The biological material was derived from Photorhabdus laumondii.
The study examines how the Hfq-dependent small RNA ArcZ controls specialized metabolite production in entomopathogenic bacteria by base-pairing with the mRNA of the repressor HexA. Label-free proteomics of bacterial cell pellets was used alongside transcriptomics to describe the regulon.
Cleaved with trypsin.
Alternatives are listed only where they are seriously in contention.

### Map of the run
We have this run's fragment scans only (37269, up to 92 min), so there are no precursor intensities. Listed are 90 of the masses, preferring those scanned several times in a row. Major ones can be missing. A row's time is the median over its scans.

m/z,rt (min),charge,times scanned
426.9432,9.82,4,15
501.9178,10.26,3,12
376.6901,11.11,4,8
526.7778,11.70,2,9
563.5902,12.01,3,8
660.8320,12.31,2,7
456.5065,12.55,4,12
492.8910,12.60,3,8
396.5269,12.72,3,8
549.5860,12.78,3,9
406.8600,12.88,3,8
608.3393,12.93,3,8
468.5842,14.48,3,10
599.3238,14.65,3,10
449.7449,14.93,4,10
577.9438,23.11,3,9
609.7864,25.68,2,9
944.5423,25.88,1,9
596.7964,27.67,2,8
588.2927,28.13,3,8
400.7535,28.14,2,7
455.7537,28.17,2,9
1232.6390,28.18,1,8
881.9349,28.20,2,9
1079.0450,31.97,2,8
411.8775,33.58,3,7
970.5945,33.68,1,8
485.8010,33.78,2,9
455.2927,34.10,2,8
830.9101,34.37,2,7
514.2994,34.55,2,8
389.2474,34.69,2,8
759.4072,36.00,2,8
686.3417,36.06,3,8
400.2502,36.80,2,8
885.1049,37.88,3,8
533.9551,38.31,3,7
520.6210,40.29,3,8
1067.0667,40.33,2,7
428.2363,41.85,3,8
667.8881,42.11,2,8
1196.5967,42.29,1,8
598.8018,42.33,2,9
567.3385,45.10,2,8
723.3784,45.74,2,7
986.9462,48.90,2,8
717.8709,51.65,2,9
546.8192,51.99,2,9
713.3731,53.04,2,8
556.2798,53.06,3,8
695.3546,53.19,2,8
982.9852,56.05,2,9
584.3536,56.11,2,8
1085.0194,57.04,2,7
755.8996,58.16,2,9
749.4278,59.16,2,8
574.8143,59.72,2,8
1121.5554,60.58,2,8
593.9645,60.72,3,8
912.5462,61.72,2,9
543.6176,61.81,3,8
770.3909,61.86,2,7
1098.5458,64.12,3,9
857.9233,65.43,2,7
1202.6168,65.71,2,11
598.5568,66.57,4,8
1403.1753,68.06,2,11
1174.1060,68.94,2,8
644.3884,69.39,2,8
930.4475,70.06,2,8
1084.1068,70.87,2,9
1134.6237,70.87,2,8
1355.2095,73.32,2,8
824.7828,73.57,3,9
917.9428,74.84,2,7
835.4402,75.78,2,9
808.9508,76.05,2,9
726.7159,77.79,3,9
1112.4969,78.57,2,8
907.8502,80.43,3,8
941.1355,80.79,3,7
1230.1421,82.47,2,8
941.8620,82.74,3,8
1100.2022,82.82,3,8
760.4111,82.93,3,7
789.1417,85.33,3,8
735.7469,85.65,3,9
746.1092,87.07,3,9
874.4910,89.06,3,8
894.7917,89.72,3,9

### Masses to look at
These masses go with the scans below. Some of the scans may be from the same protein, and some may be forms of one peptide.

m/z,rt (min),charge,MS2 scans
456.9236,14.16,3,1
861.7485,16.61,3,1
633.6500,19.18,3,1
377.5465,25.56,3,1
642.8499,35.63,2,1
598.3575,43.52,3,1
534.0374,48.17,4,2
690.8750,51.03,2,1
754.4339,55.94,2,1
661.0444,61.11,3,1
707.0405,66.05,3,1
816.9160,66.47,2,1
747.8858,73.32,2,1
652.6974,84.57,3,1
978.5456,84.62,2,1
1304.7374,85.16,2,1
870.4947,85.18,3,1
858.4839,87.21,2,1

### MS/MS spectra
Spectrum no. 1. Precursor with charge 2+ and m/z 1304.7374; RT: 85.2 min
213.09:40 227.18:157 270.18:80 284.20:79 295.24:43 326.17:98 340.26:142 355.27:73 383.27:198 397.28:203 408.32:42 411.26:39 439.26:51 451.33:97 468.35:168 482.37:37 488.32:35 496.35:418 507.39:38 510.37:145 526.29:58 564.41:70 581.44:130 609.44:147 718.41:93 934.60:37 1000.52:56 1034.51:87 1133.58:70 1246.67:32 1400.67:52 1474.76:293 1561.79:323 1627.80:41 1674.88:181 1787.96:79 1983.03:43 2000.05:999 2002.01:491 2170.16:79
Peptide call: LLLVGIPDIISPMLVNSDTELLSR
Probability correct: 99%
Source protein: Phosphate acyltransferase (plsX, Q7N383)
Peak annotations: internal PD = 213.09, b2 = 227.18, internal LVG = 270.18, internal IPD = 326.17, b3 = 340.26, internal LLVG = 383.27, internal IISP = 411.26, internal IPDI = 439.26, a5 = 468.35, y4 = 488.32, b5 = 496.35, internal PDIIS = 526.29, a6 = 581.44, b6 = 609.44, y6 = 718.41, b9 = 934.60, y18^2 = 1000.52, y9 = 1034.51, y10 = 1133.58, y11 = 1246.67, y13 = 1474.76, y14 = 1561.79, y15 = 1674.88, y16 = 1787.96, y18-17 = 1983.03, y18 = 2000.05, y20 = 2170.16

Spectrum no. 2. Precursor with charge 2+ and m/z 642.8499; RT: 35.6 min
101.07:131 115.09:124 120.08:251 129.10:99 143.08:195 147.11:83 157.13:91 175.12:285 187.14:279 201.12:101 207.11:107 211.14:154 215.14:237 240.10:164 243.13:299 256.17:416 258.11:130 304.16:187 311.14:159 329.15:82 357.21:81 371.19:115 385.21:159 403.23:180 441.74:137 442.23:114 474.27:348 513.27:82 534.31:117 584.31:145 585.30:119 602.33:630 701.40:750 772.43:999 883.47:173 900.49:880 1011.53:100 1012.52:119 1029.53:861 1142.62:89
Peptide call: AAIEQAVQAVER
Probability correct: 99%
Source protein: Phosphate acyltransferase (plsX, Q7N383)
Peak annotations: immonium Q = 101.07, a2 = 115.09, b2 = 143.08, y1 = 175.12, internal IE-28 = 215.14, internal EQ-18 = 240.10, internal IE = 243.13, b3 = 256.17, internal EQ = 258.11, y2 = 304.16, internal EQA-18 = 311.14, internal EQA = 329.15, a4 = 357.21, internal IEQ = 371.19, b4 = 385.21, y3 = 403.23, y8-18^2 = 441.74, y8-17^2 = 442.23, y4 = 474.27, b5 = 513.27, b6 = 584.31, y5-17 = 585.30, y5 = 602.33, y6 = 701.40, y7 = 772.43, y8-17 = 883.47, y8 = 900.49, y9-18 = 1011.53, y9-18+i = 1012.52, y9 = 1029.53, y10 = 1142.62

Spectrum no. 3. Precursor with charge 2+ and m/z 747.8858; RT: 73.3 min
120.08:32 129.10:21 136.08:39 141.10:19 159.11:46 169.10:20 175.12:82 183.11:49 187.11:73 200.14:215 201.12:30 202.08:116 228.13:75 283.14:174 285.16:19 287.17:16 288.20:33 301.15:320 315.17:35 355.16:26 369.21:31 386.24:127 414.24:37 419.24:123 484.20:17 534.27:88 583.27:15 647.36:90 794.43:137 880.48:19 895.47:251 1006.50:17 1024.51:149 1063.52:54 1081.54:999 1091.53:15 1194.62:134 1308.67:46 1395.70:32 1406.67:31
Peptide call: VSNIGETFLDMLR
Probability correct: 99%
Source protein: AbiEi antitoxin C-terminal domain-containing protein (GPY51_22460, A0A6L9JQ91)
Peak annotations: immonium F = 120.08, a2 = 159.11, b2-18 = 169.10, y1 = 175.12, b2 = 187.11, internal NI-28 = 200.14, internal SN = 202.08, internal NI = 228.13, b3-18 = 283.14, internal NIG = 285.16, y2 = 288.20, b3 = 301.15, internal SNI = 315.17, a4 = 386.24, b4 = 414.24, y3 = 419.24, y4 = 534.27, b6-17 = 583.27, y5 = 647.36, y6 = 794.43, y7 = 895.47, y8-18 = 1006.50, y8 = 1024.51, y9-18 = 1063.52, y9 = 1081.54, y10 = 1194.62, y11 = 1308.67, y12 = 1395.70

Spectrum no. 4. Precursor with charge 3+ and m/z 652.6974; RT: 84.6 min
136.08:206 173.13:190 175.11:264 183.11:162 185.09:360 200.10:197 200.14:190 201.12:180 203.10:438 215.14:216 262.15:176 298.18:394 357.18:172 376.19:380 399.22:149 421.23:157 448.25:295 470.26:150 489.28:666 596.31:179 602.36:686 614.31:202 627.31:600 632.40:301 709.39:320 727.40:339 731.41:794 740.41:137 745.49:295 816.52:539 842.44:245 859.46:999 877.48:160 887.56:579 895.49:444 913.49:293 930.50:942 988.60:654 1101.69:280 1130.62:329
Peptide call: QVEIGSLVSIAQEILNSR
Probability correct: 99%
Source protein: Type II toxin-antitoxin system HipA family toxin (GPY51_16220, A0A6L9JNE3)
Peak annotations: internal SL-28 = 173.13, internal SL-18 = 183.11, internal AQ = 200.10, a2 = 200.14, internal SL = 201.12, y2 = 262.15, b3 = 357.18, y3 = 376.19, internal VEIG = 399.22, y7-18^2 = 421.23, b4 = 470.26, y4 = 489.28, b6-18 = 596.31, y5 = 602.36, b6 = 614.31, b7-18 = 709.39, b7 = 727.40, y6 = 731.41, y7-17 = 842.44, y7 = 859.46, b9-18 = 895.49, y8 = 930.50, y10 = 1130.62
Further peaks fit a co-eluting peptide: TTLTAAITTVLAK (2+), giving b2 = 203.10, y6 = 632.40, y7 = 745.49, y8 = 816.52, y9 = 887.56, y10 = 988.60, y11 = 1101.69

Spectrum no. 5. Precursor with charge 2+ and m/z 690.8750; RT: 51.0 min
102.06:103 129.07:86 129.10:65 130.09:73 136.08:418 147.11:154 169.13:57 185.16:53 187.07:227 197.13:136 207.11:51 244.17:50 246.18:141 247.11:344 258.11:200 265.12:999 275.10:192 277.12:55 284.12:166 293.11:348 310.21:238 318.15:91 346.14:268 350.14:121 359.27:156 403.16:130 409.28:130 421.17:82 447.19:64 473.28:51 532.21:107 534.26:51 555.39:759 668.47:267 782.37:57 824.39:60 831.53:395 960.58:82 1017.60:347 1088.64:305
Peptide call: EYAGEYLPVIVK
Probability correct: 99%
Source protein: AbiEi antitoxin C-terminal domain-containing protein (GPY51_22460, A0A6L9JQ91)
Peak annotations: a1 = 102.06, internal AG = 129.07, y1-18 = 129.10, y1-17 = 130.09, immonium Y = 136.08, y1 = 147.11, internal PV-28 = 169.13, internal GE = 187.07, internal PV = 197.13, y2 = 246.18, internal AGE = 258.11, a2 = 265.12, b2-18 = 275.10, b2 = 293.11, internal LPV = 310.21, b3-18 = 346.14, internal GEY = 350.14, y3 = 359.27, b4-18 = 403.16, internal PVIV = 409.28, b4 = 421.17, internal YLPV = 473.28, b5-18 = 532.21, y5 = 555.39, y6 = 668.47, y7 = 831.53, y8 = 960.58, y9 = 1017.60, y10 = 1088.64

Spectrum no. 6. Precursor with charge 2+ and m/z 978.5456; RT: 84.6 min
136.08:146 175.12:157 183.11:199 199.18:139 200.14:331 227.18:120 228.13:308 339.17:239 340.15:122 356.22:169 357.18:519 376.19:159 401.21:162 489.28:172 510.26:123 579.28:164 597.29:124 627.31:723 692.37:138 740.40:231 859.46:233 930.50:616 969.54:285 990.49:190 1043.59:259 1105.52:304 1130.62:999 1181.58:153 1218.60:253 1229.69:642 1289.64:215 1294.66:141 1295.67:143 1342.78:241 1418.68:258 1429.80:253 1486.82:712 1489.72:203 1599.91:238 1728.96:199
Same neutral mass as scan 4, in a different charge state and at about the same time. Shared peaks include scan 4's b3, y3, y4, y7, y8 and y10.
Peptide call: QVEIGSLVSIAQEILNSR
Probability correct: 99%
Source protein: Type II toxin-antitoxin system HipA family toxin (GPY51_16220, A0A6L9JNE3)
Peak annotations: y1 = 175.12, internal IL-28 = 199.18, a2 = 200.14, internal IL = 227.18, b2 = 228.13, b3-18 = 339.17, b3-17 = 340.15, internal EIL = 356.22, b3 = 357.18, y3 = 376.19, y4 = 489.28, b5-17 = 510.26, b6-17 = 597.29, y7 = 859.46, y8 = 930.50, prec-18^2 = 969.54, y9 = 1043.59, y10 = 1130.62, y11 = 1229.69, y12 = 1342.78, y13 = 1429.80, y14 = 1486.82, y15 = 1599.91, y16 = 1728.96

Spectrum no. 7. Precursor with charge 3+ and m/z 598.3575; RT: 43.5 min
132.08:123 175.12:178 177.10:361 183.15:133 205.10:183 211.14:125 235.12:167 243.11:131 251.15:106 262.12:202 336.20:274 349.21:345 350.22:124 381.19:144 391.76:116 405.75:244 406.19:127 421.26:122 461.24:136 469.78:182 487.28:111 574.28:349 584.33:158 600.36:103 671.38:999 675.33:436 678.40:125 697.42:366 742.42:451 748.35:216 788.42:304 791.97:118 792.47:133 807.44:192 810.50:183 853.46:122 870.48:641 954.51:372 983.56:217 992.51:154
Peptide call: IPHIVHLIQAPLNTAR
Probability correct: 99%
Source protein: AbiEi antitoxin C-terminal domain-containing protein (GPY51_22460, A0A6L9JQ91)
Peak annotations: y1 = 175.12, a2 = 183.15, b2 = 211.14, internal PH = 235.12, internal HI = 251.15, y6^2 = 336.20, b6^2 = 349.21, internal HIV = 350.22, b7^2 = 405.75, internal HIVH = 487.28, internal PHIVH = 584.33, y6 = 671.38, b6 = 697.42, y7 = 742.42, y14^2 = 791.97, y14^2+i = 792.47, b7 = 810.50, y8-17 = 853.46, y8 = 870.48, y9 = 983.56
Further peaks fit a co-eluting peptide: GFGFITPADGSK (2+), giving b2 = 205.10, b3 = 262.12, y4 = 406.19, y6 = 574.28, y7 = 675.33, y8 = 788.42, y10 = 992.51

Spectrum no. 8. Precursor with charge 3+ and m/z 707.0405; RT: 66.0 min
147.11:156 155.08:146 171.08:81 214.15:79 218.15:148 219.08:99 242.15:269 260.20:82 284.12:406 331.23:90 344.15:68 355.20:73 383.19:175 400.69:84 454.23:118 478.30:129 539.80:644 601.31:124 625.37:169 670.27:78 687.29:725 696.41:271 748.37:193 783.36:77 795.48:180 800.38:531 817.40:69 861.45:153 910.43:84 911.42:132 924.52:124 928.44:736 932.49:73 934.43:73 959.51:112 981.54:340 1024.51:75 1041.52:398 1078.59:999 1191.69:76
Peptide call: KADENEIQLPGEVAFFIAK
Probability correct: 99%
Source protein: Chromosomal replication initiator protein DnaA (dnaA, Q7NAD3)
Peak annotations: y1 = 147.11, internal PG = 155.08, internal IQ-28 = 214.15, y2 = 218.15, internal IQ = 242.15, internal PGE = 284.12, y3 = 331.23, b6^2 = 344.15, internal PGEV = 383.19, b7^2 = 400.69, internal PGEVA = 454.23, y4 = 478.30, y10^2 = 539.80, internal PGEVAF = 601.31, y5 = 625.37, b6-17 = 670.27, b6 = 687.29, y6 = 696.41, b7-17 = 783.36, y7 = 795.48, b7 = 800.38, b8-18 = 910.43, b8-17 = 911.42, y8 = 924.52, b8 = 928.44, y9 = 981.54, b9 = 1041.52, y10 = 1078.59, y11 = 1191.69

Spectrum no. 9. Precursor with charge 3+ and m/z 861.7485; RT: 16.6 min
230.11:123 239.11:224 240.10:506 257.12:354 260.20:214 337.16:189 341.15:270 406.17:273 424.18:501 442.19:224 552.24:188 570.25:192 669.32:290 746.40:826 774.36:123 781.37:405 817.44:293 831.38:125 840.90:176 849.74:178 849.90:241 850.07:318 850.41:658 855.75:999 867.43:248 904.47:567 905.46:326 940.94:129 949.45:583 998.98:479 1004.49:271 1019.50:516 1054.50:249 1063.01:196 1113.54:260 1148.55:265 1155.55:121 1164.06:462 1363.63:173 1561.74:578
Peptide call: unassigned

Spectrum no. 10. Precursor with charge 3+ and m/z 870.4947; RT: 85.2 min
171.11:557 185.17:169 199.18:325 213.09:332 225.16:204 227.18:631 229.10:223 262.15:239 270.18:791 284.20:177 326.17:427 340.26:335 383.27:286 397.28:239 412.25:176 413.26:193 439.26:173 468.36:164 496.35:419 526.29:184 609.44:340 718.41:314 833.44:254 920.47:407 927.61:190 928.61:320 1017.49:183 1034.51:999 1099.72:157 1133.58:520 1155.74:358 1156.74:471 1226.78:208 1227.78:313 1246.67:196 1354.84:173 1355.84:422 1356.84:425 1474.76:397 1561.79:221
Peptide call: LLLVGIPDIISPMLVNSDTELLSR via the M+1 peak
Probability correct: 99%
Source protein: Phosphate acyltransferase (plsX, Q7N383)
Peak annotations: internal GI = 171.11, a2 = 199.18, internal PD = 213.09, b2 = 227.18, internal PM = 229.10, y2 = 262.15, internal LVG = 270.18, internal IPD = 326.17, b3 = 340.26, internal LLVG = 383.27, internal IPDI = 439.26, a5 = 468.36, b5 = 496.35, internal PDIIS = 526.29, b6 = 609.44, y6 = 718.41, y7 = 833.44, y8 = 920.47, y9-17 = 1017.49, y9 = 1034.51, y10 = 1133.58, y11 = 1246.67, y13 = 1474.76, y14 = 1561.79

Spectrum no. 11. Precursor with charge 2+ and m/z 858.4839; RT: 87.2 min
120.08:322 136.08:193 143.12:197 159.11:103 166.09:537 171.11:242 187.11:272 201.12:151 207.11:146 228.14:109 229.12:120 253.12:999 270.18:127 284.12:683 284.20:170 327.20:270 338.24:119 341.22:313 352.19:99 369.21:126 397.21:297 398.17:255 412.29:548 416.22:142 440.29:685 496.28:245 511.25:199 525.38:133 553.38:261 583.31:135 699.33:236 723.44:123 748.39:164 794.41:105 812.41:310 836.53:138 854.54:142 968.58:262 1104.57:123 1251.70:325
Peptide call: GILGVISTLNPADIVSF
Probability correct: 99%
Source protein: FAD-dependent oxidoreductase (GPY51_03990, A0A6L9JFM8)
Peak annotations: immonium F = 120.08, a2 = 143.12, internal VS-28 = 159.11, y1 = 166.09, b2 = 171.11, internal VS = 187.11, internal IS = 201.12, internal LN = 228.14, internal DI = 229.12, y2 = 253.12, internal LGV = 270.18, internal PAD = 284.12, b3 = 284.20, b4 = 341.22, y3 = 352.19, internal PADI = 397.21, internal NPAD = 398.17, a5 = 412.29, internal STLN = 416.22, b5 = 440.29, internal PADIV = 496.28, a6 = 525.38, b6 = 553.38, internal PADIVS = 583.31, b8-18 = 723.44, y7 = 748.39, b9-18 = 836.53, b9 = 854.54, b10 = 968.58, b13 = 1251.70

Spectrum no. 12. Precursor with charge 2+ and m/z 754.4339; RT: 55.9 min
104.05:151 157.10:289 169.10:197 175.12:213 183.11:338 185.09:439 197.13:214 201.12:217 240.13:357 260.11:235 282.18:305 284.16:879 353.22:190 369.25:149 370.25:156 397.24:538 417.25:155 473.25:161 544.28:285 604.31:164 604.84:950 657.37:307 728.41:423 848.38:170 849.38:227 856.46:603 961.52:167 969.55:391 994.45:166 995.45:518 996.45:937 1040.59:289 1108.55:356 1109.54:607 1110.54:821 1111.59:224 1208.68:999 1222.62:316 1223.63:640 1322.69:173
Peptide call: VTVPAALQALASNPR
Probability correct: 99%
Source protein: Phosphate acyltransferase (plsX, Q7N383)
Peak annotations: internal PA = 169.10, y1 = 175.12, b2-18 = 183.11, internal VP = 197.13, b2 = 201.12, internal PAA = 240.13, b3-18 = 282.18, internal PAAL = 353.22, a4 = 369.25, b4 = 397.24, y4 = 473.25, y5 = 544.28, y12^2 = 604.84, y6 = 657.37, y7 = 728.41, y8 = 856.46, y9 = 969.55, y10 = 1040.59, y12 = 1208.68

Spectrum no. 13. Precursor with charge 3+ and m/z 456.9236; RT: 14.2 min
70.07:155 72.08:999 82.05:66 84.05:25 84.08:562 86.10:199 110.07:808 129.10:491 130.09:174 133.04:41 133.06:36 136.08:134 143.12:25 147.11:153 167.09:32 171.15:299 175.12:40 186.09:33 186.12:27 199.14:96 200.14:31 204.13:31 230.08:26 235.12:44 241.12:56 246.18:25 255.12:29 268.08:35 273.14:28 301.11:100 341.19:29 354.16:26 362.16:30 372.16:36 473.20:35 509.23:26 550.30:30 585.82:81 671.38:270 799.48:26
Peptide call: VVANDAKPSQAIR
Probability correct: 90%
Source protein: Phosphate acyltransferase (plsX, Q7N383)
Peak annotations: immonium P = 70.07, immonium V = 72.08, immonium Q-17 = 84.05, immonium K-17 = 84.08, immonium L/I = 86.10, a2 = 171.15, y1 = 175.12, internal AN = 186.09, b2 = 199.14, internal AK = 200.14, internal ND = 230.08, internal AND = 301.11, y10^2 = 550.30, y11^2 = 585.82, y6 = 671.38, y7 = 799.48

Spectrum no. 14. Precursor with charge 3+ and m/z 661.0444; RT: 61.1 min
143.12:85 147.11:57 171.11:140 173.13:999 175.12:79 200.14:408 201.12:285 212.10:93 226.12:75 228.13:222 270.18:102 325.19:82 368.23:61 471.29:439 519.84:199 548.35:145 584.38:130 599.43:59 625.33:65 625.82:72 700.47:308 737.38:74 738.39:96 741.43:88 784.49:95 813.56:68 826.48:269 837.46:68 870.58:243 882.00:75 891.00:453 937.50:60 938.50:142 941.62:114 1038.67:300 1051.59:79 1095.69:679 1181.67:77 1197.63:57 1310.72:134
Peptide call: SIEGIERPALMTVLPNLK
Probability correct: 90%
Source protein: Phosphate acyltransferase (plsX, Q7N383)
Peak annotations: internal GI-28 = 143.12, y1 = 147.11, internal GI = 171.11, a2 = 173.13, b2 = 201.12, internal PN = 212.10, internal LPN = 325.19, y4 = 471.29, y5 = 584.38, y13^2 = 741.43, y7 = 784.49, y15^2 = 826.48, y16-18^2 = 882.00, y16^2 = 891.00, b11 = 1197.63
Further peaks fit a co-eluting peptide: NIGPAGITLVIVR (2+), giving y1 = 175.12, b2 = 228.13, y5 = 599.43, y6 = 700.47, y7 = 813.56, y8 = 870.58, y9 = 941.62, y10 = 1038.67, y11 = 1095.69

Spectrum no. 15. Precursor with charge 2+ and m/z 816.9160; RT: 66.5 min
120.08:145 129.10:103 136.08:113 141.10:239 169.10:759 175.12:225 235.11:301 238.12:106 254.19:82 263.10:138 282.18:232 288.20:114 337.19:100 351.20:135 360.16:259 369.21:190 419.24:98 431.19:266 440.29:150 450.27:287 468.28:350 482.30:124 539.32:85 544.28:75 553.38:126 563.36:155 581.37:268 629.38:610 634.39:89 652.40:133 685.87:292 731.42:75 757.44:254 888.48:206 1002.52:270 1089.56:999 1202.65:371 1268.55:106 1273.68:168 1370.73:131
Peptide call: DFPAISNMQPLMIR
Probability correct: 99%
Source protein: AbiEi antitoxin C-terminal domain-containing protein (GPY51_22460, A0A6L9JQ91)
Peak annotations: immonium F = 120.08, internal PA-28 = 141.10, internal PA = 169.10, y1 = 175.12, a2 = 235.11, b2 = 263.10, internal PAI = 282.18, y2 = 288.20, b3 = 360.16, internal PAIS = 369.21, y3 = 419.24, b4 = 431.19, b5 = 544.28, y5 = 629.38, y12^2 = 685.87, y6 = 757.44, y7 = 888.48, y8 = 1002.52, y9 = 1089.56, y10 = 1202.65, y11 = 1273.68, y12 = 1370.73

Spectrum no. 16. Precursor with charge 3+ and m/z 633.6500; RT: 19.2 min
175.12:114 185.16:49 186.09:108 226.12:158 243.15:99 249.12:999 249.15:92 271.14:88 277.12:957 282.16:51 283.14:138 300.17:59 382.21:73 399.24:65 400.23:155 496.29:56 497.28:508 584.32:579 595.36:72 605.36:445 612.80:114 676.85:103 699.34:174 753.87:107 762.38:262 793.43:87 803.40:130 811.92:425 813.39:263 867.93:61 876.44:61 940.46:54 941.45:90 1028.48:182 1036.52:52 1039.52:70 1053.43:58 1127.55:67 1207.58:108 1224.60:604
Peptide call: FEVGNKPVSQNDSPPQR
Probability correct: 99%
Source protein: Chromosomal replication initiator protein DnaA (dnaA, Q7NAD3)
Peak annotations: y1 = 175.12, internal PQ = 226.12, internal NK = 243.15, a2 = 249.12, y4^2 = 249.15, internal VGN = 271.14, b2 = 277.12, internal GNK = 300.17, internal VGNK = 399.24, y3 = 400.23, y4 = 497.28, y5 = 584.32, y11^2 = 612.80, y12^2 = 676.85, y6 = 699.34, y14-17^2 = 753.87, y14^2 = 762.38, y15-17^2 = 803.40, y15^2 = 811.92, y7 = 813.39, y16-17^2 = 867.93, y16^2 = 876.44, y8 = 941.45, y9 = 1028.48, y10 = 1127.55, y11-17 = 1207.58, y11 = 1224.60

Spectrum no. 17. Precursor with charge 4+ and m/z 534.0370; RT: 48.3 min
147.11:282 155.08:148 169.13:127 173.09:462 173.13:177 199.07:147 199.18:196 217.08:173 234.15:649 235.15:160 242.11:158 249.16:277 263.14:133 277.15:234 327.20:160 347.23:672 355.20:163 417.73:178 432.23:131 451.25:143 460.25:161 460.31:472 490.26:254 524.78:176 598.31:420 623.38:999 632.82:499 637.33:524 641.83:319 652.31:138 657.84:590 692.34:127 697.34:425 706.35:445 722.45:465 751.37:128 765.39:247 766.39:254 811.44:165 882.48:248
Peptide call: no reliable match

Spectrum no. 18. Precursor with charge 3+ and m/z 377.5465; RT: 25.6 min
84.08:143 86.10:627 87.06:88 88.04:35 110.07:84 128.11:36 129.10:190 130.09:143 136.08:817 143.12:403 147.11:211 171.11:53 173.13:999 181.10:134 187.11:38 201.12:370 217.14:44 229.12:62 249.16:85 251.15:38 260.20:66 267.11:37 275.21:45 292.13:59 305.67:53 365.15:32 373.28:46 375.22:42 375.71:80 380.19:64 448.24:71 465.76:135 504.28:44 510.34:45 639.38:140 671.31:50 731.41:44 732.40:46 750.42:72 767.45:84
Peptide call: SLYQEHLLK
Probability correct: 99%
Source protein: AbiEi antitoxin C-terminal domain-containing protein (GPY51_22460, A0A6L9JQ91)
Peak annotations: immonium K-17 = 84.08, immonium L/I = 86.10, immonium H = 110.07, y1-18 = 129.10, y1-17 = 130.09, immonium Y = 136.08, y1 = 147.11, a2 = 173.13, b2 = 201.12, internal HL = 251.15, y2 = 260.20, internal EH = 267.11, internal YQ = 292.13, y3 = 373.28, y6-18^2 = 375.22, y6-17^2 = 375.71, internal EHL = 380.19, y7^2 = 465.76, y4 = 510.34, y5 = 639.38, y6-17 = 750.42, y6 = 767.45

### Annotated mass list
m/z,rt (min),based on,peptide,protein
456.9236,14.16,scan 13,VVANDAKPSQAIR,plsX
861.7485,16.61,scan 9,unknown,-
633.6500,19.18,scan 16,FEVGNKPVSQNDSPPQR,dnaA
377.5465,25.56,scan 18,SLYQEHLLK,AbiEi antitoxin C-terminal domain-containing protein (A0A6L9JQ91)
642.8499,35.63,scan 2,AAIEQAVQAVER,plsX
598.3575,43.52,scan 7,IPHIVHLIQAPLNTAR,AbiEi antitoxin C-terminal domain-containing protein (A0A6L9JQ91)
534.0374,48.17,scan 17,unknown,-
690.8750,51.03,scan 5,EYAGEYLPVIVK,AbiEi antitoxin C-terminal domain-containing protein (A0A6L9JQ91)
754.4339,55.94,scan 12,VTVPAALQALASNPR,plsX
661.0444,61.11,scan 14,SIEGIERPALMTVLPNLK,plsX
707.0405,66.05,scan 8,KADENEIQLPGEVAFFIAK,dnaA
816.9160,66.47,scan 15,DFPAISNMQPLMIR,AbiEi antitoxin C-terminal domain-containing protein (A0A6L9JQ91)
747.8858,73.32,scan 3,VSNIGETFLDMLR,AbiEi antitoxin C-terminal domain-containing protein (A0A6L9JQ91)
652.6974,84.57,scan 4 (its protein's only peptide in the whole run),QVEIGSLVSIAQEILNSR,Type II toxin-antitoxin system HipA family toxin (A0A6L9JNE3) (rests on one peptide)
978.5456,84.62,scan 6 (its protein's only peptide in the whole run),QVEIGSLVSIAQEILNSR,Type II toxin-antitoxin system HipA family toxin (A0A6L9JNE3) (rests on one peptide)
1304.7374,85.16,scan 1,LLLVGIPDIISPMLVNSDTELLSR,plsX
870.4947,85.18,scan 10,LLLVGIPDIISPMLVNSDTELLSR via the M+1 peak,plsX
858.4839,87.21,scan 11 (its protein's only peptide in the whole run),GILGVISTLNPADIVSF,FAD-dependent oxidoreductase (A0A6L9JFM8) (rests on one peptide)

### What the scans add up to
- Scans 1, 2, 10, 12, 13 and 14: 5 peptides of Phosphate acyltransferase (plsX, Q7N383). These scans cover residues 19-33, 36-59, 68-80, 121-138 and 316-327 of its 345 residues.
- Scans 3, 5, 7, 15 and 18: 5 peptides of AbiEi antitoxin C-terminal domain-containing protein (GPY51_22460, A0A6L9JQ91). These scans cover residues 120-158, 193-205 and 222-233 of its 297 residues.
- Scans 8 and 16: 2 peptides of Chromosomal replication initiator protein DnaA (dnaA, Q7NAD3). These scans cover residues 76-92 and 304-322 of its 462 residues.